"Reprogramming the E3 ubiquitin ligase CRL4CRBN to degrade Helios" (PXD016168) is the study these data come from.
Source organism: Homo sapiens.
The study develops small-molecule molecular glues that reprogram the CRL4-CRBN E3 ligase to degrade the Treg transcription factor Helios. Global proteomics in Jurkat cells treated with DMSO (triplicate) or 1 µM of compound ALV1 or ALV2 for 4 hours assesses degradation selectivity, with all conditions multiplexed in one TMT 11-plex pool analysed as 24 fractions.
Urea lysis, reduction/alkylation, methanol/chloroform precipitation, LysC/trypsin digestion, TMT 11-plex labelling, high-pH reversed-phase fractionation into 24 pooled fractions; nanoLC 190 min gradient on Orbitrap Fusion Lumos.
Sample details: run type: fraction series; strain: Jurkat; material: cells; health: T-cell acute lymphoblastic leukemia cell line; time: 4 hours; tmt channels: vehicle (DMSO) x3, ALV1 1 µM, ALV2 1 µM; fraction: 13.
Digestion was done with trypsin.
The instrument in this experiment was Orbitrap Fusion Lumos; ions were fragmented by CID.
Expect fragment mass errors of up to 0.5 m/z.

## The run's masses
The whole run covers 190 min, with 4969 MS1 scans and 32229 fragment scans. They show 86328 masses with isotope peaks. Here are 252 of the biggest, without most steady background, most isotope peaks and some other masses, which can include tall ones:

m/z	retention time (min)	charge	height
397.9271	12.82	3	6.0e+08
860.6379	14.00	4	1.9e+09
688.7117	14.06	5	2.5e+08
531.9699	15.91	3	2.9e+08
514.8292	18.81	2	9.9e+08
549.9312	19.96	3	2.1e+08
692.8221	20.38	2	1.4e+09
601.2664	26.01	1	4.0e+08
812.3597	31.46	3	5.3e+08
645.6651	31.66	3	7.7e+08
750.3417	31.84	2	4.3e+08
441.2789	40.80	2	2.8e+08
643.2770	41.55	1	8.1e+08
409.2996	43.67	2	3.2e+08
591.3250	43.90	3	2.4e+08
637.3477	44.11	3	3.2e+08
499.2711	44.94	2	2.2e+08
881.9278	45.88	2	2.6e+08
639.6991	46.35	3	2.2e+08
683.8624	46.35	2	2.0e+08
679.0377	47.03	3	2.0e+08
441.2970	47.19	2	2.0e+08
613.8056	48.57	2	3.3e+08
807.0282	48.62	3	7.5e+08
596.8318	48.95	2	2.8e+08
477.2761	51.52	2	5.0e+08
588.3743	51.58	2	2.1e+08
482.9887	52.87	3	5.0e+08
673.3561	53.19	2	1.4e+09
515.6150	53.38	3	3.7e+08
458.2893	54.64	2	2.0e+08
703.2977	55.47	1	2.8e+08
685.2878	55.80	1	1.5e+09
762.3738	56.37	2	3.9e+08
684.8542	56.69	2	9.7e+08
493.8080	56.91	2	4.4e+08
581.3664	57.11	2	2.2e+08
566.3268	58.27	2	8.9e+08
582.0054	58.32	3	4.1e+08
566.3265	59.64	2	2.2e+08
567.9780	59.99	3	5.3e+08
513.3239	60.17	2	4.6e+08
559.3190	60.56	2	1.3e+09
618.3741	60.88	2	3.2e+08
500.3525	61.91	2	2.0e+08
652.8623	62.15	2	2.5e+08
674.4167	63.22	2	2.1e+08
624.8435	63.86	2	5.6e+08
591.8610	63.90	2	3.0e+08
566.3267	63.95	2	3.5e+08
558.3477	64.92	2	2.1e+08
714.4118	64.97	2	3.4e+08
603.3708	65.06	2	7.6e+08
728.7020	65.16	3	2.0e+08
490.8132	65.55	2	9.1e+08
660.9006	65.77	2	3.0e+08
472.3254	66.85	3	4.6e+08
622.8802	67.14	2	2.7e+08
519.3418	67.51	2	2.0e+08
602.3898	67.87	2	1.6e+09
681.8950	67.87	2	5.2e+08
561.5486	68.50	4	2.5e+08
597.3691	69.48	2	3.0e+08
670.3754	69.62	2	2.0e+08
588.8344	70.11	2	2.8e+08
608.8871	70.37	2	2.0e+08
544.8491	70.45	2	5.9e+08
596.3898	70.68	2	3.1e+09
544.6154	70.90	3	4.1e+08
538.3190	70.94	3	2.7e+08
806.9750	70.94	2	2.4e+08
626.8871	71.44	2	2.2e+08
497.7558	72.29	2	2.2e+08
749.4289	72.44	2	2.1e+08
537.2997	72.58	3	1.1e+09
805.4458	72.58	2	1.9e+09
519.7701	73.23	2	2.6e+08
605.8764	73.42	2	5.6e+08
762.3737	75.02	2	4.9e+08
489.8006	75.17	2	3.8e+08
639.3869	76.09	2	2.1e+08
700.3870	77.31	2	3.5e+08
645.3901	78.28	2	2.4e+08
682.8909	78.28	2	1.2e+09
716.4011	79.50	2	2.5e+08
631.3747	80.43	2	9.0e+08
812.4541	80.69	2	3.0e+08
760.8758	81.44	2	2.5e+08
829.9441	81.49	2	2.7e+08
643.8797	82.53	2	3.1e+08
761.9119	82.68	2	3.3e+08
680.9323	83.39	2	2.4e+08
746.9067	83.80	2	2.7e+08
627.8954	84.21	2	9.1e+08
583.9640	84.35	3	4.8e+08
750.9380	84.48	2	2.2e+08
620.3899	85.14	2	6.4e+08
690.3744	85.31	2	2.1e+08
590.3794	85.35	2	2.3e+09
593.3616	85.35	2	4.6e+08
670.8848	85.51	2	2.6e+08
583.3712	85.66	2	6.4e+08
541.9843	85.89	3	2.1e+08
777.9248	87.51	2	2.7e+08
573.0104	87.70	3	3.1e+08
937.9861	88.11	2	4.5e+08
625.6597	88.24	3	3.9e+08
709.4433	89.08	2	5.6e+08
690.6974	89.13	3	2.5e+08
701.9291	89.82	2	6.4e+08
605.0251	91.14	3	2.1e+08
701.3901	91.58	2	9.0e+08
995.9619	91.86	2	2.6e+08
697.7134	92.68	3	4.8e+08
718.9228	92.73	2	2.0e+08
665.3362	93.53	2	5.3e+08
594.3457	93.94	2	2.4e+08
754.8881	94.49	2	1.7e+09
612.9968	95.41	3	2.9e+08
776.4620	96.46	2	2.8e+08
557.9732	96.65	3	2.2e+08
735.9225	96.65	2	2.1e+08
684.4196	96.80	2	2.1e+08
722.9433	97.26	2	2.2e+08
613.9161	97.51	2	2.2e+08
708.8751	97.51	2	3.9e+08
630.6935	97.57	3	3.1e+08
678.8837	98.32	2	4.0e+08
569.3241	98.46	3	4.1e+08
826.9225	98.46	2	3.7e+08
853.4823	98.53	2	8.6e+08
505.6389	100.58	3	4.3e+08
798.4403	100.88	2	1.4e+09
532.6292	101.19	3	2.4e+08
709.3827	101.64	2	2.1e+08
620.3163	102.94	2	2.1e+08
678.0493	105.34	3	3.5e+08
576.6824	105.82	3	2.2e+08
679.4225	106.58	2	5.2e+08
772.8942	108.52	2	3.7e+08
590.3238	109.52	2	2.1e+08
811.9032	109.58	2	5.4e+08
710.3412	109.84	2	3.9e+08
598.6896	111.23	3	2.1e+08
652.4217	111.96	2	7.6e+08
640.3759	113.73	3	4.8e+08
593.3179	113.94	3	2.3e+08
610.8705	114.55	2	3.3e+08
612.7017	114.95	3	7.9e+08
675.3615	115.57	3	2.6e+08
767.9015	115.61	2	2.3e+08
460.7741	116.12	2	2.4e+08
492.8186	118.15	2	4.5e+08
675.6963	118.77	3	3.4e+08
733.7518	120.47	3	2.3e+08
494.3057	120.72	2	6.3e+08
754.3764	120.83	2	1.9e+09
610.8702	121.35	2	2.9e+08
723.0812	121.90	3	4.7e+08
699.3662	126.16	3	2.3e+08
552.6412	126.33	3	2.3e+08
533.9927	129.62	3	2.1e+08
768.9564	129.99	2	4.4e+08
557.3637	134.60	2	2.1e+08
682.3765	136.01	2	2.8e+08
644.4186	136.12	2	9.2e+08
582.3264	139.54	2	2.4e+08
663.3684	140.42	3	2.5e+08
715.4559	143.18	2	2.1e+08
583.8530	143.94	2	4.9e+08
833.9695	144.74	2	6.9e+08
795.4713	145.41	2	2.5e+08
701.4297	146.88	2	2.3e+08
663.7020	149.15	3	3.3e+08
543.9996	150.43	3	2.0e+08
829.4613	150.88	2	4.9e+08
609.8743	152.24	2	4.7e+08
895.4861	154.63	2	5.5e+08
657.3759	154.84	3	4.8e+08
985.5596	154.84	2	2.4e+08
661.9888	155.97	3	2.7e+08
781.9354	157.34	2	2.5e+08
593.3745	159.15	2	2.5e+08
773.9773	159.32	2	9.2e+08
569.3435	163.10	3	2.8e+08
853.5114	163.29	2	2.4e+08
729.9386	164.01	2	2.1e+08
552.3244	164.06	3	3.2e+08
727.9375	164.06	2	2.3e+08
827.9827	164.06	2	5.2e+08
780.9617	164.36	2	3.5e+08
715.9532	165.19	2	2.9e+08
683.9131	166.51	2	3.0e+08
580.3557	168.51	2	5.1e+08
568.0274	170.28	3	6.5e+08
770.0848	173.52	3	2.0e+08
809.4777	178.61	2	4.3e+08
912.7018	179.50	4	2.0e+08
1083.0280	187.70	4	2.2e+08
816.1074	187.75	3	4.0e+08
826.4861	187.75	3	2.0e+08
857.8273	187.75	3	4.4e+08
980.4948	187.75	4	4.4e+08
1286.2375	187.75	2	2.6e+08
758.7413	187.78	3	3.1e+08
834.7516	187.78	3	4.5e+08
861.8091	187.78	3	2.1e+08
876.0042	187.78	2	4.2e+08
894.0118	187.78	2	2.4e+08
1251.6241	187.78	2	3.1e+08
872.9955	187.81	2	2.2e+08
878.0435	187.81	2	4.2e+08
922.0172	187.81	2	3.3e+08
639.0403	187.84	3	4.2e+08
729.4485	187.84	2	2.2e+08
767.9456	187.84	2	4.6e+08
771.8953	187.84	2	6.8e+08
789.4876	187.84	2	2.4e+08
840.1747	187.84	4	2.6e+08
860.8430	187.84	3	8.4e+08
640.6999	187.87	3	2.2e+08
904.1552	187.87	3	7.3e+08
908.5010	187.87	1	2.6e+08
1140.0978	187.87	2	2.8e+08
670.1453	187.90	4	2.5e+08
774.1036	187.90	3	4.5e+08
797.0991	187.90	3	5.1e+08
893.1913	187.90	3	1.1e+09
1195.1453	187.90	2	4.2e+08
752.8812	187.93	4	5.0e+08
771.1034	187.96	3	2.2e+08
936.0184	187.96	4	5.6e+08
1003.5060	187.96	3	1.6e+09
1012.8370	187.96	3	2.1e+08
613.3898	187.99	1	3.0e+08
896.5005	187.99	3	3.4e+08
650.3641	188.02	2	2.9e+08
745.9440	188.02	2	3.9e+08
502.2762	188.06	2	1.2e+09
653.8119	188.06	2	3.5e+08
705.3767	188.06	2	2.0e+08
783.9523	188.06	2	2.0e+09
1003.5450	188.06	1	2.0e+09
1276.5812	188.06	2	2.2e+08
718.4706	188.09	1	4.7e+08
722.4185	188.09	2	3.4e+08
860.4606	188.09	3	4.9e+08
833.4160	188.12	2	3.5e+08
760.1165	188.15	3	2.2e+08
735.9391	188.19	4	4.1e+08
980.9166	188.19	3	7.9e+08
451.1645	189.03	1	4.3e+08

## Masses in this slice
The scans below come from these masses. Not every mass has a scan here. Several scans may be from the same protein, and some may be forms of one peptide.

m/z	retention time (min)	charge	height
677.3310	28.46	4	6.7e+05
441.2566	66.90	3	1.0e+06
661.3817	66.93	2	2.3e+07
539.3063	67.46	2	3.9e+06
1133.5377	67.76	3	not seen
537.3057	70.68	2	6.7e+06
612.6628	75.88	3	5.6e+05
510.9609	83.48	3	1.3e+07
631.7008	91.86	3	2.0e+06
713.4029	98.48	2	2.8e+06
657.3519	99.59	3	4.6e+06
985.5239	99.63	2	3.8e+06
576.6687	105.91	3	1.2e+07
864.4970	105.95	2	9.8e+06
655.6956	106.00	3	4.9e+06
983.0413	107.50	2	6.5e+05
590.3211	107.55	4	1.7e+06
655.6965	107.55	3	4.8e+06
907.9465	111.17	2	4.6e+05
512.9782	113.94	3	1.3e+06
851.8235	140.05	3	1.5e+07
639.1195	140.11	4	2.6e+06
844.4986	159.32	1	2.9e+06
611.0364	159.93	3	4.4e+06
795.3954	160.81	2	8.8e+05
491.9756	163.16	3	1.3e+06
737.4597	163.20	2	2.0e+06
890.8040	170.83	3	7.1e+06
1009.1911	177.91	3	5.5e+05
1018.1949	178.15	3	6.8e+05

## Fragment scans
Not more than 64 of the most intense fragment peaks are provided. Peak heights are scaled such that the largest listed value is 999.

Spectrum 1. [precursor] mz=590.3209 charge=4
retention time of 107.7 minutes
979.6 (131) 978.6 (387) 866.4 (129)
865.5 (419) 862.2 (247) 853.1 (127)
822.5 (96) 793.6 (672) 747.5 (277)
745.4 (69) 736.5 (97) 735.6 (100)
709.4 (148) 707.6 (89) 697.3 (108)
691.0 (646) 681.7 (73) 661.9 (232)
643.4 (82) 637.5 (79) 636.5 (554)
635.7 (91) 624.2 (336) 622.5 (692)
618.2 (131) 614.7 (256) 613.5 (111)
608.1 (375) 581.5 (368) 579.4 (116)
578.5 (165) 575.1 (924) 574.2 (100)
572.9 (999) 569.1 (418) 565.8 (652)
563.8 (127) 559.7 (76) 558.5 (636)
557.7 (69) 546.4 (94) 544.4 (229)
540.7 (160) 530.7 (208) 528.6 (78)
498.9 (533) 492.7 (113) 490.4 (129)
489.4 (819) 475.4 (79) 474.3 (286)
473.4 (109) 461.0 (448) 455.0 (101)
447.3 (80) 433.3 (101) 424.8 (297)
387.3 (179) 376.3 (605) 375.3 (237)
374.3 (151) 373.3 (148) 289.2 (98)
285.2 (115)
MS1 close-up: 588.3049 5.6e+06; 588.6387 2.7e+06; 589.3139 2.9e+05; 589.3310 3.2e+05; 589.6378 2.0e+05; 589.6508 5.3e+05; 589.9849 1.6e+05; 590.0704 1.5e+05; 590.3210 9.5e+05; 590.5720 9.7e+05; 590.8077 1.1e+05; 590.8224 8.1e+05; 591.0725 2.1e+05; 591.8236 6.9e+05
Proposed sequence: [TMT6plex]-SASNFELHVAQGDHFIK[TMT6plex] [high]
Annotation: 376.3 y1, 489.4 y2, 636.5 y3, 387.3 y4^2, 473.4 y6^2, 572.9 y8^2, 622.5 y9^2, 691.0 y10^2, 461.0 y10^3, 747.5 y11^2, 498.9 y11^3, 475.4 b3, 865.5 b6, 978.6 b7, 558.5 b8^2, 608.1 b9^2, 643.4 b10^2, 707.6 b11^2, 793.6 b13^2, 862.2 b14^2, 575.1 b14^3, 624.2 b15^3, 853.1 b14-H2O^2, 289.2 a1, 447.3 a3, 490.4 y2 13C, 637.5 y3 13C, 866.4 b6 13C, 979.6 b7 13C

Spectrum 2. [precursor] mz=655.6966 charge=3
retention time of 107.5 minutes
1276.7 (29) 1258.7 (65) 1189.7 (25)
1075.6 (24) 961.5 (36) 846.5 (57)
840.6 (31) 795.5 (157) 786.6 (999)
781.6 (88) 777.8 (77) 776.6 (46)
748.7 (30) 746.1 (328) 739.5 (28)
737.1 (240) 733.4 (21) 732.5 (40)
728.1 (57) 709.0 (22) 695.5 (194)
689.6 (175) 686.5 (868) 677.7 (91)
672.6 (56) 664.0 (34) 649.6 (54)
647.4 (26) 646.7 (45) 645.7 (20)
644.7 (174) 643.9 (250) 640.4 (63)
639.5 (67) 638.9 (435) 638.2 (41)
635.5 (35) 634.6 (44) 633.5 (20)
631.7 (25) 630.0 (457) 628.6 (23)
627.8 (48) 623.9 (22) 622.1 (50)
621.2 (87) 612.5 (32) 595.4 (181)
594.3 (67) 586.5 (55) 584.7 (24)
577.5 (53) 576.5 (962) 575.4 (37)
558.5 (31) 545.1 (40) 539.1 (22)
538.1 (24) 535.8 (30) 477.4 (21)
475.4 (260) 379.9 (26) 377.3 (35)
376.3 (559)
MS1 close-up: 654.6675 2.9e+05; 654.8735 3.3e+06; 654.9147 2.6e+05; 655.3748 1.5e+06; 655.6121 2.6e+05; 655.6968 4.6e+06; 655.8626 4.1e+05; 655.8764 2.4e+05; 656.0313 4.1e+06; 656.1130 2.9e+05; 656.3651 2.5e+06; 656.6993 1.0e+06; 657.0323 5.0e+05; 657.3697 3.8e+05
Proposed sequence: [TMT6plex]-LM[Oxidation]QDLDNNSITVK[TMT6plex] [high]
Annotation: 376.3 y1, 475.4 y2, 576.5 y3, 689.6 y4, 776.6 y5, 846.5 b5, 961.5 b6, 1075.6 b7, 1189.7 b8, 595.4 b8^2, 1276.7 b9, 638.9 b9^2, 695.5 b10^2, 746.1 b11^2, 795.5 b12^2, 558.5 y3-H2O, 1258.7 b9-H2O, 630.0 b9-H2O^2, 686.5 b10-H2O^2, 737.1 b11-H2O^2, 786.6 b12-H2O^2, 377.3 y1 13C, 577.5 y3 13C

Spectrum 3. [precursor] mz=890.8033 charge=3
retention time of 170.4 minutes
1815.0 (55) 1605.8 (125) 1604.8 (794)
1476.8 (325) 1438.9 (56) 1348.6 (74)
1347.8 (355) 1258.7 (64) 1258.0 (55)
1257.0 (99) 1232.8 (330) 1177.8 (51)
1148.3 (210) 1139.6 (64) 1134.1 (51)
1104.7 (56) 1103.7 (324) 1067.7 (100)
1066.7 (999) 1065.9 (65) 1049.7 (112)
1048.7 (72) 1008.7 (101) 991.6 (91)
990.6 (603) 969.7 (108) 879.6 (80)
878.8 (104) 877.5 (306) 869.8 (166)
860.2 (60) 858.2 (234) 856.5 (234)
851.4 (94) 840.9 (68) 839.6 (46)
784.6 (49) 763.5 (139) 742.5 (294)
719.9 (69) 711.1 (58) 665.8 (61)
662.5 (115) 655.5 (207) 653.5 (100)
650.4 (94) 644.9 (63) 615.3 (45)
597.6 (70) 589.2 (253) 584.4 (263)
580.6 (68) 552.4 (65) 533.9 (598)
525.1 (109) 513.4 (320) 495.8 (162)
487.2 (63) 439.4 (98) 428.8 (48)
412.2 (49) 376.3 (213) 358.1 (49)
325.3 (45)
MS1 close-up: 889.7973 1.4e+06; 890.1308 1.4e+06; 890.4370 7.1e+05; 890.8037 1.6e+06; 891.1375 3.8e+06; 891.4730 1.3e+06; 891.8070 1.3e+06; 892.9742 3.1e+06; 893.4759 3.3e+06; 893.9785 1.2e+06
Proposed sequence: [TMT6plex]-PC[Carbamidomethyl]YLNILEDEQPLNSAAHK[TMT6plex] [high]
Annotation: 376.3 y1, 513.4 y2, 584.4 y3, 655.5 y4, 742.5 y5, 856.5 y6, 428.8 y6^2, 969.7 y7, 1066.7 y8, 533.9 y8^2, 662.5 y10^2, 1438.9 y11, 719.9 y11^2, 784.6 y12^2, 840.9 y13^2, 487.2 b2, 650.4 b3, 763.5 b4, 877.5 b5, 439.4 b5^2, 990.6 b6, 495.8 b6^2, 1103.7 b7, 552.4 b7^2, 1232.8 b8, 1347.8 b9, 1476.8 b10, 1604.8 b11, 851.4 b12^2, 1815.0 b13, 1008.7 b15^2, 1148.3 b18^2, 839.6 y6-NH3, 1048.7 y8-H2O, 1049.7 y8-NH3, 1177.8 y9-NH3, 653.5 y10-H2O^2, 711.1 y11-H2O^2, 991.6 b6 13C, 1067.7 y8 13C, 1104.7 b7 13C, 1348.6 b9 13C, 1605.8 b11 13C

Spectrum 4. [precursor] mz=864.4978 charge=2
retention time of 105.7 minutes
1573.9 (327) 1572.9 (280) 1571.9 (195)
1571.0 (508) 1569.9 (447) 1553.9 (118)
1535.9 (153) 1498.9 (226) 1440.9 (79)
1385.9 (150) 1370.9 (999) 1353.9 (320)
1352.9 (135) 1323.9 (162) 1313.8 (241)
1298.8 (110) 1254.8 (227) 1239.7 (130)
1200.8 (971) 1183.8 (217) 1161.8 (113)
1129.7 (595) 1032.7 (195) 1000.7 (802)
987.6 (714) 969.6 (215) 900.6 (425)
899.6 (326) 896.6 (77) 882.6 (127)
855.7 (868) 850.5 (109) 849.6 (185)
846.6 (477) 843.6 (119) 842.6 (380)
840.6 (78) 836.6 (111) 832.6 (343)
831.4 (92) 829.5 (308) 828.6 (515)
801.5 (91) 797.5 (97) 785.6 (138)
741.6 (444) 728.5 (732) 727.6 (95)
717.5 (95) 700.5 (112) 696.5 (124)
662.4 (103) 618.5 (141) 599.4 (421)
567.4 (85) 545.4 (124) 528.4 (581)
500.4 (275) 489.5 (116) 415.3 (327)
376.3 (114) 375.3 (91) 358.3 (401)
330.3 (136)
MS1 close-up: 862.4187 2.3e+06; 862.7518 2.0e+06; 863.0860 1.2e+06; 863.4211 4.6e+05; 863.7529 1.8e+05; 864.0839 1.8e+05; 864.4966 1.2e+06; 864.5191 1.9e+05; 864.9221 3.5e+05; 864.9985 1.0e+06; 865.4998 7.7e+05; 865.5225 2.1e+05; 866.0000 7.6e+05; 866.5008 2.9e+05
Proposed sequence: [TMT6plex]-QGLAETASPVAVSLR [high]
Annotation: 375.3 y3, 545.4 y5, 741.6 y7, 828.6 y8, 899.6 y9, 1000.7 y10, 1129.7 y11, 1200.8 y12, 1313.8 y13, 1370.9 y14, 358.3 b1, 415.3 b2, 528.4 b3, 599.4 b4, 728.5 b5, 900.6 b7, 987.6 b8, 1183.8 b10, 1254.8 b11, 1353.9 b12, 1440.9 b13, 1553.9 b14, 1352.9 y14-H2O, 969.6 b8-H2O, 1535.9 b14-H2O, 330.3 a1, 500.4 a3, 700.5 a5, 801.5 a6, 882.6 b7-H2O or y9-NH3, 855.7 p-H2O^2

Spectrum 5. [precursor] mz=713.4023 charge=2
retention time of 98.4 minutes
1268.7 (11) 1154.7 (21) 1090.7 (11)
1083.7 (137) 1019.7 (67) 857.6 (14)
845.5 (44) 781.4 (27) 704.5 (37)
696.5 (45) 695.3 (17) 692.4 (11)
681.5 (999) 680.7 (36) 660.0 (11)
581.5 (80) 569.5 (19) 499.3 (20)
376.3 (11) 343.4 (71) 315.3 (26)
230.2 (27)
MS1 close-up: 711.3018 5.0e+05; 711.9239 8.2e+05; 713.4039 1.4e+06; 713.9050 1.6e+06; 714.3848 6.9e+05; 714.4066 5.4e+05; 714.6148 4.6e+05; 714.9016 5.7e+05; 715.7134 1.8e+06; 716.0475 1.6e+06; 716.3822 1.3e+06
Proposed sequence: [TMT6plex]-LPEM[Oxidation]EPLVPR [fairly high]
Annotation: 581.5 y5, 857.6 y7, 1083.7 y9, 343.4 b1, 569.5 b3, 845.5 b5, 1154.7 b8, 692.4 y6-H2O, 315.3 a1, 704.5 p-H2O^2

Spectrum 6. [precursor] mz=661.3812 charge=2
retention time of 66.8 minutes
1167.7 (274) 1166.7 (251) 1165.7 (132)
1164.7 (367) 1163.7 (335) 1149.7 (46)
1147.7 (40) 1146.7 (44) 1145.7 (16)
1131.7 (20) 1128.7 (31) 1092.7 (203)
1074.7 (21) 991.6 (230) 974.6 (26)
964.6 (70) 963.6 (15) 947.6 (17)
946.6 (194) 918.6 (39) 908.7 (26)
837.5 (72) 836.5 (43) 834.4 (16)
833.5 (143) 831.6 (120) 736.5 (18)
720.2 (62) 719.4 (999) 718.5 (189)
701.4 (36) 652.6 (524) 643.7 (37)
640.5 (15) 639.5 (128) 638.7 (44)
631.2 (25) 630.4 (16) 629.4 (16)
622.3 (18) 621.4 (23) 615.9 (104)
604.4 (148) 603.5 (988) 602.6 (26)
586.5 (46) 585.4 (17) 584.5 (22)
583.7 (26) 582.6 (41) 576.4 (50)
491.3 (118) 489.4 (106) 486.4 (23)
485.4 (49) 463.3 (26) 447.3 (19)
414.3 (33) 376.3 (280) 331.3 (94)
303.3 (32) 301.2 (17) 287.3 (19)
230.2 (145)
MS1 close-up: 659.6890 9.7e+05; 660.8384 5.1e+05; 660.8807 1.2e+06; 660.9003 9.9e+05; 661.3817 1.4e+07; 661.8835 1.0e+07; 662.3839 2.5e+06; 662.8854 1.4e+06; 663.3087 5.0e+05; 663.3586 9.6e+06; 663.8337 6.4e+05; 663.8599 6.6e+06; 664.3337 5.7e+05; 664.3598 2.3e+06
Proposed sequence: [TMT6plex]-TC[Carbamidomethyl]LDNLK[TMT6plex] [high]
Annotation: 376.3 y1, 489.4 y2, 603.5 y3, 718.5 y4, 831.6 y5, 991.6 y6, 331.3 b1, 491.3 b2, 604.4 b3, 719.4 b4, 833.5 b5, 946.6 b6, 974.6 y6-NH3, 303.3 a1, 463.3 a2, 576.4 a3, 918.6 a6, 652.6 p-H2O^2, 720.2 b4 13C, 834.4 b5 13C, 947.6 b6 13C

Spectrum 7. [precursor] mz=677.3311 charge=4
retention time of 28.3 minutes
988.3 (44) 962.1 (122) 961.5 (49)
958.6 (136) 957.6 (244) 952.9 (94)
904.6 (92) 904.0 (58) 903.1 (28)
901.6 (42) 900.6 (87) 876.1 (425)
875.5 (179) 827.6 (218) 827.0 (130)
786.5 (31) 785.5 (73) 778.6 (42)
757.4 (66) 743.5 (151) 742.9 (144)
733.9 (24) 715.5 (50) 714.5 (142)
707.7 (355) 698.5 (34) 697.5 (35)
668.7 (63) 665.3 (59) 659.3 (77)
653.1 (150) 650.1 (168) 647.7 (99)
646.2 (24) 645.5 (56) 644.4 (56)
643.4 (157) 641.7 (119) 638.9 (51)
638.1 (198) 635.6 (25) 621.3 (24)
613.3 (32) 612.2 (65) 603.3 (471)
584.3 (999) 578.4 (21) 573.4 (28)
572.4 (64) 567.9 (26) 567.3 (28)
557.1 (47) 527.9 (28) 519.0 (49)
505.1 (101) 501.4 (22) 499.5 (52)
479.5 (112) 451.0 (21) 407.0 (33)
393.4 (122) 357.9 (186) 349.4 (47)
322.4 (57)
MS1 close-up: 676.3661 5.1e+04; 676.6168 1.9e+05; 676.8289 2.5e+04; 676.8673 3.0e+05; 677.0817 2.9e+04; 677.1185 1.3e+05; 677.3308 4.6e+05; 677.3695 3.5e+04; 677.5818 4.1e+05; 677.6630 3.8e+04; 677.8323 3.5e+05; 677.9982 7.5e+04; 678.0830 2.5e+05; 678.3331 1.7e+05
Proposed sequence: [TMT6plex]-EAAAAAADGPPAADGEDGQDPHSK[TMT6plex] [high]
Annotation: 697.5 y4, 650.1 y10^2, 707.7 y11^2, 742.9 y12^2, 778.6 y13^2, 827.0 y14^2, 584.3 y15^3, 904.0 y16^2, 961.5 y17^2, 641.7 y17^3, 501.4 b3, 572.4 b4, 643.4 b5, 714.5 b6, 785.5 b7, 393.4 b7^2, 900.6 b8, 957.6 b9, 479.5 b9^2, 647.7 b13^2, 603.3 y16^3 or b12-H2O^2, 573.4 b4 13C, 644.4 b5 13C, 715.5 b6 13C, 786.5 b7 13C, 901.6 b8 13C, 958.6 b9 13C

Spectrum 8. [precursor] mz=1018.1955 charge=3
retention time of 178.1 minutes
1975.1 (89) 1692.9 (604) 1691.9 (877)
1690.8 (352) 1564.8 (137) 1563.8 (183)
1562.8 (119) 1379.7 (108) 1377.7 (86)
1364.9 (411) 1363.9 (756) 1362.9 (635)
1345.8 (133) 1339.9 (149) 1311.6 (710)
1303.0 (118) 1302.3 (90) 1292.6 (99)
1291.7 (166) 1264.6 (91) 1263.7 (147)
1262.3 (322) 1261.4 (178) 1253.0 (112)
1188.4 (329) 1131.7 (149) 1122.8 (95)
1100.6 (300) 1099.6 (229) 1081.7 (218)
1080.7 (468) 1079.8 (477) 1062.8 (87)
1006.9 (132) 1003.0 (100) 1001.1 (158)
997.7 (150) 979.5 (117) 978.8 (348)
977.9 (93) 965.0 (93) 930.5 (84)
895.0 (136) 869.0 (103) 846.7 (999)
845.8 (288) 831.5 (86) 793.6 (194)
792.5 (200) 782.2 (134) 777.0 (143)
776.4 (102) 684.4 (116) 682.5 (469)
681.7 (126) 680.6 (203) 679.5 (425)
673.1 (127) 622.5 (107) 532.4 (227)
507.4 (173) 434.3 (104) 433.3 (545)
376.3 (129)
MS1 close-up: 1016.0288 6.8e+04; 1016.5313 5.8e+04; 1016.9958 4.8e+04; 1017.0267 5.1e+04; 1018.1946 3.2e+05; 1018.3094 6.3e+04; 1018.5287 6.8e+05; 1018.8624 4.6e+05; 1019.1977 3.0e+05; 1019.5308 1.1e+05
Proposed sequence: [TMT6plex]-YGGPPPDSVYS[Formyl]GQQPSVGTEIFVGK[TMT6plex] [fairly high]
Annotation: 376.3 y1, 433.3 y2, 532.4 y3, 679.5 y4, 792.5 y5, 1079.8 y8, 1362.9 y11, 977.9 y16^2, 1302.3 y23^2, 507.4 b3, 1099.6 b9, 1377.7 b11, 1562.8 b13, 782.2 b13^2, 1690.8 b14, 845.8 b14^2, 1261.4 b22^2, 1345.8 y11-NH3, 978.8 b17-H2O^2, 434.3 y2 13C, 680.6 y4 13C

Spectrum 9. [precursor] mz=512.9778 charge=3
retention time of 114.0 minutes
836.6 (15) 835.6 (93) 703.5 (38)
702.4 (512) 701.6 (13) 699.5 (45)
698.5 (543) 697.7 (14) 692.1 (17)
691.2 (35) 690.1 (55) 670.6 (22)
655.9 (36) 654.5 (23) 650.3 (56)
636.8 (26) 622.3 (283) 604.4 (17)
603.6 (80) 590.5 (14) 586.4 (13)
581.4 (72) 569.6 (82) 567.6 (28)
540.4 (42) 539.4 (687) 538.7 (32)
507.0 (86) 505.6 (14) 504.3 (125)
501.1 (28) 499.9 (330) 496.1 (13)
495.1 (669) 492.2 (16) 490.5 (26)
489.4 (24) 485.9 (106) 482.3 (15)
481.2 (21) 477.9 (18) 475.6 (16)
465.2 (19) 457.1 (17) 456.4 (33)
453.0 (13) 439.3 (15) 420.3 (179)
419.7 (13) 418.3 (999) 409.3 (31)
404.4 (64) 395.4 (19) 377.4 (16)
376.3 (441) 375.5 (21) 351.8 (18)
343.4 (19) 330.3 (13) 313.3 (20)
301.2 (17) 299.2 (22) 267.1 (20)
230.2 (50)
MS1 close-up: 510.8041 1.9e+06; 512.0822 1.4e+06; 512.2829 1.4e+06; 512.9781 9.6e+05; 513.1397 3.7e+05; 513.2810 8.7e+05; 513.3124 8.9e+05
Proposed sequence: [TMT6plex]-ILLEHYYK[TMT6plex] [high]
Annotation: 376.3 y1, 539.4 y2, 702.4 y3, 420.3 y4^2, 456.4 b2, 569.6 b3, 698.5 b4, 835.6 b5, 418.3 b5^2, 499.9 b6^2, 581.4 b7^2, 409.3 b5-H2O^2, 507.0 p-H2O^3, 377.4 y1 13C, 540.4 y2 13C, 699.5 b4 13C, 703.5 y3 13C, 836.6 b5 13C

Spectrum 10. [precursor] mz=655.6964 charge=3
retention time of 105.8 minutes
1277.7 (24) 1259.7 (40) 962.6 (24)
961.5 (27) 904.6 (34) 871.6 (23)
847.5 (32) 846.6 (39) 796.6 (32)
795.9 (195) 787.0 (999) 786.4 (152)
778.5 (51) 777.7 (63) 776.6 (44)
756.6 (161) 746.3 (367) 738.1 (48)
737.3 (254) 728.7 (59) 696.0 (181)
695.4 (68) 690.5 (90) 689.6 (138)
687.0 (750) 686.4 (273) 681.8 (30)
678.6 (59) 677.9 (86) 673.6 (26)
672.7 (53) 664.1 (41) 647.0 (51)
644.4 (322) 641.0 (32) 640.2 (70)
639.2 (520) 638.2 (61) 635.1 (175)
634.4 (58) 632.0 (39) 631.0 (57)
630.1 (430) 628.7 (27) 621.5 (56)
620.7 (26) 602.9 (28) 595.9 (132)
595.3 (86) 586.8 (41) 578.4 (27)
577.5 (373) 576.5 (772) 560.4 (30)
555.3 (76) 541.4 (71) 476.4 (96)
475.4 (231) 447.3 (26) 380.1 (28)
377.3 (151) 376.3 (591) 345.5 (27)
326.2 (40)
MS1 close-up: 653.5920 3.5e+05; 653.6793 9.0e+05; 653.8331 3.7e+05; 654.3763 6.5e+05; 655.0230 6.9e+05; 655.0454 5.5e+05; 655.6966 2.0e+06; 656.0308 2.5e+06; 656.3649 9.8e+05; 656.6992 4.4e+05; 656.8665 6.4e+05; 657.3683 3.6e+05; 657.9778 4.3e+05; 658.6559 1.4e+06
The same precursor as scan 2, but 2 min earlier. Shared peaks include scan 2's b10^2, b11^2, b12^2, y1, y2, y3, y4 and y5.
Proposed sequence: [TMT6plex]-LM[Oxidation]QDLDNNSITVK[TMT6plex] [high]
Annotation: 376.3 y1, 475.4 y2, 576.5 y3, 689.6 y4, 776.6 y5, 560.4 y8^2, 846.6 b5, 961.5 b6, 595.3 b8^2, 639.2 b9^2, 695.4 b10^2, 746.3 b11^2, 795.9 b12^2, 630.1 b9-H2O^2, 686.4 b10-H2O^2, 786.4 b12-H2O^2, 737.3 b11-H2O^2 or b11-NH3^2, 377.3 y1 13C, 476.4 y2 13C, 577.5 y3 13C

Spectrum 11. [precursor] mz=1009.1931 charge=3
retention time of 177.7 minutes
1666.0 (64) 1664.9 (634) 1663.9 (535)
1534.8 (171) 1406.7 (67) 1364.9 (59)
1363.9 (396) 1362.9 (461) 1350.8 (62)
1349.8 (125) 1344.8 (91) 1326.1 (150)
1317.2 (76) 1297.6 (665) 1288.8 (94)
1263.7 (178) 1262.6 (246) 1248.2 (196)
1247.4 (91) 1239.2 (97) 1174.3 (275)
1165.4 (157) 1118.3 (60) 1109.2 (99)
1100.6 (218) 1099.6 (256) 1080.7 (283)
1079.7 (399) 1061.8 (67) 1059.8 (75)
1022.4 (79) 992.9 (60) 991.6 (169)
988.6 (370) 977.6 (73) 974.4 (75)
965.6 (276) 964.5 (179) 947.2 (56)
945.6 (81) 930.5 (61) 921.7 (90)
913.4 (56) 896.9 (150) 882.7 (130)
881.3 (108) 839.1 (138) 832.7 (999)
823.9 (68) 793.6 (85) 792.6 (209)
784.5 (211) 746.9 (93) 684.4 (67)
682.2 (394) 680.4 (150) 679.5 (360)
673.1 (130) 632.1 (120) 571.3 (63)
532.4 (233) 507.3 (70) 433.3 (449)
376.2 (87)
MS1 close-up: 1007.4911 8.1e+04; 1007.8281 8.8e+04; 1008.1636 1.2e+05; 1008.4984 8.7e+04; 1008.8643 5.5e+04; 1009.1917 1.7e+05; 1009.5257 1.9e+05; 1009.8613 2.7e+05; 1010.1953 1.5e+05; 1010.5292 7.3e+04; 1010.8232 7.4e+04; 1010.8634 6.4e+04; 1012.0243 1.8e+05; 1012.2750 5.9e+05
Against scan 8, this peptide measures about 27.01 Da lighter. Recurring here: that scan's b9, y1, y2, y3, y4, y5, y8 and y11. Moved by the same mass, divided by the ion's charge: that scan's b14 to 1663.9, b14^2 to 832.7, y23^2 to 1288.8.
Proposed sequence: [TMT6plex]-YGGPPPDSVYSGQQ[Deamidated]PSVGTEIFVGK[TMT6plex] [medium]; or [TMT6plex]-YGGPPPDSVYSGQ[Deamidated]QPSVGTEIFVGK[TMT6plex] [very low]
Annotation, taking the likeliest candidate: 376.2 y1, 433.3 y2, 532.4 y3, 679.5 y4, 792.6 y5, 921.7 y6, 1079.7 y8, 1362.9 y11, 682.2 y11^2, 839.1 y14^2, 882.7 y15^2, 1288.8 y23^2, 507.3 b3, 913.4 b7, 1099.6 b9, 1262.6 b10, 632.1 b10^2, 1349.8 b11, 1406.7 b12, 1534.8 b13, 1663.9 b14, 832.7 b14^2, 881.3 b15^2, 1174.3 b21^2, 1297.6 b23^2, 1061.8 y8-H2O, 1344.8 y11-H2O, 684.4 b5-NH3, 680.4 y4 13C, 793.6 y5 13C, 1080.7 y8 13C, 1100.6 b9 13C, 1263.7 b10 13C, 1350.8 b11 13C, 1363.9 y11 13C, 1664.9 b14 13C

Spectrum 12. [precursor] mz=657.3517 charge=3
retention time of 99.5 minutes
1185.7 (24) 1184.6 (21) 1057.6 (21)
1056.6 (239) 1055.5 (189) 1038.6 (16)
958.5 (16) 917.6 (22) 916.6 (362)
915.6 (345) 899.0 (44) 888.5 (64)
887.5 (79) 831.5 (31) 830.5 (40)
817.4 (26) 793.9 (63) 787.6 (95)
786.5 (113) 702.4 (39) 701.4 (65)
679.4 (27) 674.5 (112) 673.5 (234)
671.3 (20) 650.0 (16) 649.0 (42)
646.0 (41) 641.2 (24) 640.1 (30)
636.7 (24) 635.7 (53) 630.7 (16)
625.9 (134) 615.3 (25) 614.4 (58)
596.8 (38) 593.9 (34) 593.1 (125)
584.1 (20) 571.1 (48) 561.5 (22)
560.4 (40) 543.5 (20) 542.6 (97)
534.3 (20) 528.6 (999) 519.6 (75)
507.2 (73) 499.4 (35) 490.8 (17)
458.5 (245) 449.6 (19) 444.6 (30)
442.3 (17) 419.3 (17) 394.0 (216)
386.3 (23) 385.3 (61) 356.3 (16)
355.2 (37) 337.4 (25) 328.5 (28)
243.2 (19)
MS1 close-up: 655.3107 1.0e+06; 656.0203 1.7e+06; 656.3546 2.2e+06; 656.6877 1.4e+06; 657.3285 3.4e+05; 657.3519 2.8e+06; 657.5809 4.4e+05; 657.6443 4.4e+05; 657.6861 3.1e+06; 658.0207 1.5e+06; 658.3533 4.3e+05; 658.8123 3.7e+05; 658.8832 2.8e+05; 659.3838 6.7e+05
Proposed sequence: [TMT6plex]-ASATIIEPAGESDNPLR [high]
Annotation: 385.3 y3, 499.4 y4, 614.4 y5, 701.4 y6, 830.5 y7, 887.5 y8, 958.5 y9, 1055.5 y10, 528.6 y10^2, 1184.6 y11, 593.1 y11^2, 560.4 b4, 673.5 b5, 786.5 b6, 394.0 b6^2, 915.6 b7, 458.5 b7^2, 542.6 b9^2, 615.3 y5 13C, 674.5 b5 13C, 702.4 y6 13C

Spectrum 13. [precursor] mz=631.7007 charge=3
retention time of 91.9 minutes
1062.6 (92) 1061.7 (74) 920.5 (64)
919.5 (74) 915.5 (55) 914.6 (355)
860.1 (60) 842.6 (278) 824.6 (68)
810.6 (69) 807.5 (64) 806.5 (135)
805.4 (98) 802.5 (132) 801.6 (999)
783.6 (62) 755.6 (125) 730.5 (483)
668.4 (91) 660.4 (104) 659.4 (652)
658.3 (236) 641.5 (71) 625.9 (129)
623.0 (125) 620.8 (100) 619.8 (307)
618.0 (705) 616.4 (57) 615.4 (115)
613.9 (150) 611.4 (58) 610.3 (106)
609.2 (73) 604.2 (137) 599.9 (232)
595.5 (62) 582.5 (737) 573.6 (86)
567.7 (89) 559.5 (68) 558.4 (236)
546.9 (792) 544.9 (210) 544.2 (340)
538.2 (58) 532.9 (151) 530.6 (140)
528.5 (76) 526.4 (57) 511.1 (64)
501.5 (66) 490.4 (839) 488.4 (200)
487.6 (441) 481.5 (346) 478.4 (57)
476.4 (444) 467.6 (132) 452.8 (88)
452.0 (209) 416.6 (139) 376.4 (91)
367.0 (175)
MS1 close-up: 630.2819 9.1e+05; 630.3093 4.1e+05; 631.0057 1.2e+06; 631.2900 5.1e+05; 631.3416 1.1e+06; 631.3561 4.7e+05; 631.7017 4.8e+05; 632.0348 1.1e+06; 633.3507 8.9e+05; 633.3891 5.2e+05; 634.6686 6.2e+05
Proposed sequence: [TMT6plex]-NIALNSHLAATGGGIVR [high]
Annotation: 501.5 y5, 558.4 y6, 659.4 y7, 730.5 y8, 801.6 y9, 914.6 y10, 526.4 y11^2, 528.5 b3, 755.6 b5, 842.6 b6, 490.4 b7^2, 546.9 b8^2, 582.5 b9^2, 618.0 b10^2, 668.4 b11^2, 810.6 b15^2, 860.1 b16^2, 783.6 y9-H2O, 824.6 b6-H2O, 573.6 b9-H2O^2, 625.9 p-H2O^3, 559.5 y6 13C, 660.4 y7 13C, 802.5 y9 13C, 915.5 y10 13C

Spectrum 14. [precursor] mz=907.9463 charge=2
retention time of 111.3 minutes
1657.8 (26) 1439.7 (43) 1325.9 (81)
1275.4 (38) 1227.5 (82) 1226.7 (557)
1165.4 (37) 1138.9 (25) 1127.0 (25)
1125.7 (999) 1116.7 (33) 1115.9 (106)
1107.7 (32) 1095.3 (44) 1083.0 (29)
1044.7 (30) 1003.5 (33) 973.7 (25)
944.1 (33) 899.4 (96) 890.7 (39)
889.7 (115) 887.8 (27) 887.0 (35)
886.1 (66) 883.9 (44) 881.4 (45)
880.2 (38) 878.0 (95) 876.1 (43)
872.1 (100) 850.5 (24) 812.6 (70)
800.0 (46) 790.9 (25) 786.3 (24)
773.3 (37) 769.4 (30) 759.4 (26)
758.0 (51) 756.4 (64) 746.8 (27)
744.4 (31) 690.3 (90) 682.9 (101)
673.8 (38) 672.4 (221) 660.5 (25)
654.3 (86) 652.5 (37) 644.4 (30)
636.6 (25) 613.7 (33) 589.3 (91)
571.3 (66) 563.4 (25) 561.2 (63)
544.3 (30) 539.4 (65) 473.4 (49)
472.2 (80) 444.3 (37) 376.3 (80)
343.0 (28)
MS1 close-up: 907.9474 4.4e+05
Proposed sequence: ESSWVTPESC[Carbamidomethyl]LYK[TMT6plex] [high]
Annotation: 376.3 y1, 539.4 y2, 652.5 y3, 812.6 y4, 1125.7 y7, 563.4 y7^2, 1226.7 y8, 1325.9 y9, 756.4 y10^2, 800.0 y11^2, 589.3 b5, 690.3 b6, 1003.5 b9, 1439.7 b12, 1107.7 y7-H2O, 654.3 y9-H2O^2, 472.2 b4-H2O, 571.3 b5-H2O, 672.4 b6-H2O, 769.4 b7-H2O, 561.2 a5, 759.4 a7

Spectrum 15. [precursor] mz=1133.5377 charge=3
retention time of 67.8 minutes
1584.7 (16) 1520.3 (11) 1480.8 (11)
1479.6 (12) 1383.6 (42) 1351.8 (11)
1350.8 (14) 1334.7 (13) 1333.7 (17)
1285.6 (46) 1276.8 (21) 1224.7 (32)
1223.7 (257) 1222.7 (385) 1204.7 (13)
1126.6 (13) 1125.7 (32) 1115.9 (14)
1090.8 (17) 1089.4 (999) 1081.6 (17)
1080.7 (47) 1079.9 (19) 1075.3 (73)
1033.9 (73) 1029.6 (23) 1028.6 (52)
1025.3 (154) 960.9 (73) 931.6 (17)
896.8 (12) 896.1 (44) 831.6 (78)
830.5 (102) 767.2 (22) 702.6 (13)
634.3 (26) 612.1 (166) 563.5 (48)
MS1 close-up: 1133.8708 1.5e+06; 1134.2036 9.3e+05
Proposed sequence: [TMT6plex]-K[TMT6plex]WENEEEEEEEEQPPPTPVSGEEGR [high]
Annotation: 634.3 y6, 830.5 y8, 1028.6 y10, 1125.7 y11, 563.5 y11^2, 1222.7 y12, 612.1 y12^2, 1350.8 y13, 767.2 b8^2, 896.1 b10^2, 1025.3 b12^2, 1089.4 b13^2, 1029.6 y10 13C, 1126.6 y11 13C, 1223.7 y12 13C, 1351.8 y13 13C

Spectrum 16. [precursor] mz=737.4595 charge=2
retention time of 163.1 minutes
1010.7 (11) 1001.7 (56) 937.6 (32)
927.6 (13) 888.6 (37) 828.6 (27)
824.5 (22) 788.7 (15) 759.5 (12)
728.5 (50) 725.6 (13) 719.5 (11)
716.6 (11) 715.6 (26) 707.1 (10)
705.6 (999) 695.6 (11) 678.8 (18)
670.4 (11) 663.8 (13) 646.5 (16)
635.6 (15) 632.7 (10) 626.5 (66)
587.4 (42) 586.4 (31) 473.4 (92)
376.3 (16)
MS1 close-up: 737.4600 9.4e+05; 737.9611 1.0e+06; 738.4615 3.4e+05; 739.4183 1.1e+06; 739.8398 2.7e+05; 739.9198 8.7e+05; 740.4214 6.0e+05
Proposed sequence: [TMT6plex]-GLM[Oxidation]VLELPK[TMT6plex] [high]
Annotation: 376.3 y1, 473.4 y2, 586.4 y3, 715.6 y4, 828.6 y5, 646.5 b4, 759.5 b5, 888.6 b6, 1001.7 b7, 728.5 p-H2O^2, 716.6 y4 13C

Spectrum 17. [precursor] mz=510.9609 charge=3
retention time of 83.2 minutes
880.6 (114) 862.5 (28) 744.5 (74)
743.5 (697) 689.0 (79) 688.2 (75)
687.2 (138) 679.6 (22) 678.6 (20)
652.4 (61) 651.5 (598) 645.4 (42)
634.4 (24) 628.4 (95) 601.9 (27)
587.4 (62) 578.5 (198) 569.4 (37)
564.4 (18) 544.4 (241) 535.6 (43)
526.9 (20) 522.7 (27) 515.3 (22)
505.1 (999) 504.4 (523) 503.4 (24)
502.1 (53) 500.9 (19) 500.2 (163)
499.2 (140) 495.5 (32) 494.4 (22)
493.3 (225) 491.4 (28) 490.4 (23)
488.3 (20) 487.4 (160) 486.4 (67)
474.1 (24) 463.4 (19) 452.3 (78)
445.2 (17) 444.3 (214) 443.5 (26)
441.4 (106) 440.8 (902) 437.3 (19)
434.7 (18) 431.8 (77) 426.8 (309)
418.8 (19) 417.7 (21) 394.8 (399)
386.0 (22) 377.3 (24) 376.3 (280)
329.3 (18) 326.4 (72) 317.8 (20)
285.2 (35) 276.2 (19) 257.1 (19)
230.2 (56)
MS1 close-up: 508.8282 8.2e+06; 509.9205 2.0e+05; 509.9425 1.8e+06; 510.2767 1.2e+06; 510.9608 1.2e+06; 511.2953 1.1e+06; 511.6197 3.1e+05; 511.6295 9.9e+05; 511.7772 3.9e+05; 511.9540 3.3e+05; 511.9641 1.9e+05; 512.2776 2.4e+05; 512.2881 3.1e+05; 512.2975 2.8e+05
Proposed sequence: [TMT6plex]-VDALDHFQK[TMT6plex] [high]
Annotation: 376.3 y1, 504.4 y2, 651.5 y3, 394.8 y4^2, 452.3 y5^2, 544.4 y7^2, 601.9 y8^2, 329.3 b1, 444.3 b2, 515.3 b3, 628.4 b4, 743.5 b5, 880.6 b6, 440.8 b6^2, 578.5 b8^2, 486.4 y2-H2O, 862.5 b6-H2O, 487.4 a3 or y2-NH3, 505.1 p-H2O^3, 377.3 y1 13C, 445.2 b2 13C, 652.4 y3 13C, 744.5 b5 13C

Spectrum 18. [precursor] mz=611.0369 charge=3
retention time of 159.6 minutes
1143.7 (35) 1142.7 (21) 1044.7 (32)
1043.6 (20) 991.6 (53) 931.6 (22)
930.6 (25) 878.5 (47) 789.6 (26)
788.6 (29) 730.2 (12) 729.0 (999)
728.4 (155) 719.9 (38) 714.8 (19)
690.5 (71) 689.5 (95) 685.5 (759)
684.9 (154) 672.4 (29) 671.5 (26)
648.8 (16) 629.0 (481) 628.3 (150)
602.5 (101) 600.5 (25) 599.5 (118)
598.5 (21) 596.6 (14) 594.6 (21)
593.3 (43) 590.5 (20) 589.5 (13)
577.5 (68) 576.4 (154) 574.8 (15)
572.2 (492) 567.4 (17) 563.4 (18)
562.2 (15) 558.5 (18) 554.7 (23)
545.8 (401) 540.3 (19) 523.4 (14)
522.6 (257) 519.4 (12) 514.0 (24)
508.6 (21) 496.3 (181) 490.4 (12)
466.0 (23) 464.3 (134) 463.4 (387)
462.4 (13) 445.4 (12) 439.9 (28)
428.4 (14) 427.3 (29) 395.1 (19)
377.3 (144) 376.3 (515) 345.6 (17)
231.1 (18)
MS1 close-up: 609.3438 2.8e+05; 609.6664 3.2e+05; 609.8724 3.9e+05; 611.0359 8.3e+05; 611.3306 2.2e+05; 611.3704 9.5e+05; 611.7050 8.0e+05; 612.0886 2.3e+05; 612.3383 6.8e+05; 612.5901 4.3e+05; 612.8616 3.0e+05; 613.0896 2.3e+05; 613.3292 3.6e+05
Proposed sequence: [TMT6plex]-QSLEENIVILSK[TMT6plex] [high]
Annotation: 376.3 y1, 463.4 y2, 576.4 y3, 689.5 y4, 788.6 y5, 508.6 y7^2, 930.6 b6, 466.0 b6^2, 1043.6 b7, 522.6 b7^2, 1142.7 b8, 572.2 b8^2, 684.9 b10^2, 671.5 y4-H2O, 427.3 b2-H2O, 628.3 b9^2 or y9-H2O^2, 728.4 b11^2 or y11-H2O^2, 377.3 y1 13C, 464.3 y2 13C, 577.5 y3 13C

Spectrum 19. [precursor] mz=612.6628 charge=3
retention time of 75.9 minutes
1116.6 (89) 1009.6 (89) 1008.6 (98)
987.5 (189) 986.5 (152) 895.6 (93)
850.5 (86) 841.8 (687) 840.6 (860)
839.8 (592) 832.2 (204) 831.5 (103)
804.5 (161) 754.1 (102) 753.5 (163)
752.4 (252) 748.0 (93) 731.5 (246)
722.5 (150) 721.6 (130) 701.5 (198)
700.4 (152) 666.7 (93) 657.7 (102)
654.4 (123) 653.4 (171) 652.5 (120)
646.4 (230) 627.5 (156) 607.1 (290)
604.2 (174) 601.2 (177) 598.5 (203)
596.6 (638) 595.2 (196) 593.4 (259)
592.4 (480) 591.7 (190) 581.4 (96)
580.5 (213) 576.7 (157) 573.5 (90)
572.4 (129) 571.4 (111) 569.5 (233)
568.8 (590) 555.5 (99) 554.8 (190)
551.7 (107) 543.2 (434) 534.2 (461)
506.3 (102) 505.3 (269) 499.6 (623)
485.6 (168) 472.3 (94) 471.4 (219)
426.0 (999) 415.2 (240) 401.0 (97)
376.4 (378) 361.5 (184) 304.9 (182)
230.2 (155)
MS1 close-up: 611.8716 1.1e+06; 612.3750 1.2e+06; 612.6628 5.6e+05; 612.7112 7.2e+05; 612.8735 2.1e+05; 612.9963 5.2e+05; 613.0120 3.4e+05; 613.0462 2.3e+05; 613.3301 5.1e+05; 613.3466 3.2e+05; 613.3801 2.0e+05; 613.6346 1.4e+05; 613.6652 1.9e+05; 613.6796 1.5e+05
Proposed sequence: [TMT6plex]-IQHLEFSC[Carbamidomethyl]SEK[TMT6plex] [high]
Annotation: 376.4 y1, 505.3 y2, 592.4 y3, 752.4 y4, 986.5 y6, 471.4 b2, 304.9 b3^2, 721.6 b4, 361.5 b4^2, 850.5 b5, 426.0 b5^2, 499.6 b6^2, 543.2 b7^2, 666.7 b9^2, 580.5 a3, 472.3 b2 13C, 506.3 y2 13C

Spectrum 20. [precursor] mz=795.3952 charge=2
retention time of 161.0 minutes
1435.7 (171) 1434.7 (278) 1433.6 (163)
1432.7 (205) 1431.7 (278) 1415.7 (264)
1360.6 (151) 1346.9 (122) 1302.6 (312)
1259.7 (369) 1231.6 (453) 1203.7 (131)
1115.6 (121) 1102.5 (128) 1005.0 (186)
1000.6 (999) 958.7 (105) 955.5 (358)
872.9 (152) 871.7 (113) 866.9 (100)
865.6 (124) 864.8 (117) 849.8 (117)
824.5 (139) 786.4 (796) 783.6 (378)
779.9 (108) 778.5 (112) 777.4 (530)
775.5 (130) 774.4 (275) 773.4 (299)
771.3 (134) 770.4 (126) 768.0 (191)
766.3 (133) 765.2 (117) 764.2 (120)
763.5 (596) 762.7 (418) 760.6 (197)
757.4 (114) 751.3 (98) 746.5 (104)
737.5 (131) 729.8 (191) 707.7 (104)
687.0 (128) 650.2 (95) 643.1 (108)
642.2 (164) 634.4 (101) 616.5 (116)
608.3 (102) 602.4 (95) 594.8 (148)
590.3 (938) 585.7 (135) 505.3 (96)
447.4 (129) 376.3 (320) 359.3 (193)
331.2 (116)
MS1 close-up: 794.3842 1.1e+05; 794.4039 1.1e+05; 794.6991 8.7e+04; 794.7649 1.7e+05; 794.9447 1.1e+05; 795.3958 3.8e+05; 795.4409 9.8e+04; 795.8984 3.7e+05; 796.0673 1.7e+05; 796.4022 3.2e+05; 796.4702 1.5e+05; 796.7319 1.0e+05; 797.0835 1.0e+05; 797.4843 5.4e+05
Proposed sequence: [TMT6plex]-TGSDFSMFEALR [high]
Annotation: 359.3 y3, 1000.6 y8, 1115.6 y9, 1259.7 y11, 331.2 b1, 590.3 b4, 737.5 b5, 824.5 b6, 955.5 b7, 1102.5 b8, 1231.6 b9, 1302.6 b10, 1415.7 b11, 447.4 a3, 786.4 p-H2O^2

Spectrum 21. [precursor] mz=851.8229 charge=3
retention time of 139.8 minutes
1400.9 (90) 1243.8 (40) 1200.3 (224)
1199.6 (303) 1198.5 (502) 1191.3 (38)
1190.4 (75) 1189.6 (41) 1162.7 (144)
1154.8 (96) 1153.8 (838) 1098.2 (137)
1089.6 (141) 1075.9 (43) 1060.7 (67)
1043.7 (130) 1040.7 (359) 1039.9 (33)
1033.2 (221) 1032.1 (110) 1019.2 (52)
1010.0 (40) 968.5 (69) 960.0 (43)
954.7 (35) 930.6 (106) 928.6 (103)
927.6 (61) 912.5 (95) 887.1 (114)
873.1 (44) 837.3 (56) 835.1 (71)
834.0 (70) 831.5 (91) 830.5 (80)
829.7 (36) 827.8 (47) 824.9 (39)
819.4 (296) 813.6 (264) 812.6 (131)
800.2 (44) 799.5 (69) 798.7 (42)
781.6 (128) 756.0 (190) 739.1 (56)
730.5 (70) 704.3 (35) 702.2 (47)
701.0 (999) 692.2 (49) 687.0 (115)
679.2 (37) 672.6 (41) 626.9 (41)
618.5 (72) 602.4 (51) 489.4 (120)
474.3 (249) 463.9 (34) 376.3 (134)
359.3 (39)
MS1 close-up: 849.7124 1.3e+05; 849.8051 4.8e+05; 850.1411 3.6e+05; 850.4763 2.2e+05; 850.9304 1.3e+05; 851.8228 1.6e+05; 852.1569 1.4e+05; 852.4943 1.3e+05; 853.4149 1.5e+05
Proposed sequence: [TMT6plex]-EDQQTVLK[TMT6plex]PQFYEIK[TMT6plex] [high]
Annotation: 376.3 y1, 489.4 y2, 618.5 y3, 781.6 y4, 928.6 y5, 1153.8 y7, 756.0 y8^2, 812.6 y9^2, 1040.7 y13^2, 1098.2 y14^2, 359.3 b1, 474.3 b2, 602.4 b3, 730.5 b4, 831.5 b5, 930.6 b6, 1043.7 b7, 1400.9 b8, 701.0 b8^2, 887.1 b11^2, 1033.2 b13^2, 813.6 b10^2 or b5-H2O, 912.5 b6-H2O or y11^2, 1154.8 y7 13C

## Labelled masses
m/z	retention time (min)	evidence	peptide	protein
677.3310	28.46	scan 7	[TMT6plex]-EAAAAAADGPPAADGEDGQDPHSK[TMT6plex]	TXNDC5
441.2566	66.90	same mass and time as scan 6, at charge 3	[TMT6plex]-TC[Carbamidomethyl]LDNLK[TMT6plex]	IQGAP2
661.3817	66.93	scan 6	[TMT6plex]-TC[Carbamidomethyl]LDNLK[TMT6plex]	IQGAP2
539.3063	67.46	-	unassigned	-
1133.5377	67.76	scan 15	[TMT6plex]-K[TMT6plex]WENEEEEEEEEQPPPTPVSGEEGR	HVCN1
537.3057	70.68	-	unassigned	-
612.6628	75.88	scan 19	[TMT6plex]-IQHLEFSC[Carbamidomethyl]SEK[TMT6plex]	HVCN1
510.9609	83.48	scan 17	[TMT6plex]-VDALDHFQK[TMT6plex]	DNTT
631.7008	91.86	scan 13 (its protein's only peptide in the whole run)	[TMT6plex]-NIALNSHLAATGGGIVR	METTL22 (rests on one peptide)
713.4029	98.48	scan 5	[TMT6plex]-LPEM[Oxidation]EPLVPR	PCM1
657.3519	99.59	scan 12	[TMT6plex]-ASATIIEPAGESDNPLR	INTS4
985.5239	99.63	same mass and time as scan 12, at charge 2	[TMT6plex]-ASATIIEPAGESDNPLR	INTS4
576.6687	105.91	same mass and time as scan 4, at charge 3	[TMT6plex]-QGLAETASPVAVSLR	PCM1
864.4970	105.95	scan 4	[TMT6plex]-QGLAETASPVAVSLR	PCM1
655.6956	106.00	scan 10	[TMT6plex]-LM[Oxidation]QDLDNNSITVK[TMT6plex]	PCM1
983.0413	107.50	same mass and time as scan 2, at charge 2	[TMT6plex]-LM[Oxidation]QDLDNNSITVK[TMT6plex]	PCM1
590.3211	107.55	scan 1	[TMT6plex]-SASNFELHVAQGDHFIK[TMT6plex]	TXNDC5
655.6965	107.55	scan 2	[TMT6plex]-LM[Oxidation]QDLDNNSITVK[TMT6plex]	PCM1
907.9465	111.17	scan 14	ESSWVTPESC[Carbamidomethyl]LYK[TMT6plex]	IQGAP2
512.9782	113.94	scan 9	[TMT6plex]-ILLEHYYK[TMT6plex]	INTS4
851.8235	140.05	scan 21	[TMT6plex]-EDQQTVLK[TMT6plex]PQFYEIK[TMT6plex]	NOL10
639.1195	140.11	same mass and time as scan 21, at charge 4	[TMT6plex]-EDQQTVLK[TMT6plex]PQFYEIK[TMT6plex]	NOL10
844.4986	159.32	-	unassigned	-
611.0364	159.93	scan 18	[TMT6plex]-QSLEENIVILSK[TMT6plex]	HMMR
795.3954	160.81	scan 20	[TMT6plex]-TGSDFSMFEALR	PCM1
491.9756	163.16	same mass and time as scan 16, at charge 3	[TMT6plex]-GLM[Oxidation]VLELPK[TMT6plex]	NUP88
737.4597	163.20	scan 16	[TMT6plex]-GLM[Oxidation]VLELPK[TMT6plex]	NUP88
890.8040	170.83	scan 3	[TMT6plex]-PC[Carbamidomethyl]YLNILEDEQPLNSAAHK[TMT6plex]	PCM1
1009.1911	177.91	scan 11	[TMT6plex]-YGGPPPDSVYSGQQ[Deamidated]PSVGTEIFVGK[TMT6plex] (site uncertain)	SYNCRIP
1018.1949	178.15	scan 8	[TMT6plex]-YGGPPPDSVYS[Formyl]GQQPSVGTEIFVGK[TMT6plex]	SYNCRIP

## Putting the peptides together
- Scans 1 and 7: 2 peptides of Thioredoxin domain-containing protein 5 (TXNDC5, Q8NBS9). These scans cover residues 40-63 and 195-211 of its 432 residues.
- Scans 2, 3, 4, 5, 10 and 20: 5 peptides of Pericentriolar material 1 protein (PCM1, Q15154). These scans cover residues 854-868, 1371-1382, 1689-1701, 1871-1889 and 1908-1917 of its 2024 residues.
- Scans 6 and 14: 2 peptides of Ras GTPase-activating-like protein IQGAP2 (IQGAP2, Q13576). These scans cover residues 619-631 and 1448-1454 of its 1575 residues.
- Scans 9 and 12: 2 peptides of Integrator complex subunit 4 (INTS4, Q96HW7). These scans cover residues 75-82 and 820-836 of its 963 residues.
- Scans 15 and 19: 2 peptides of Voltage-gated hydrogen channel 1 (HVCN1, Q96D96). These scans cover residues 44-68 and 242-252 of its 273 residues.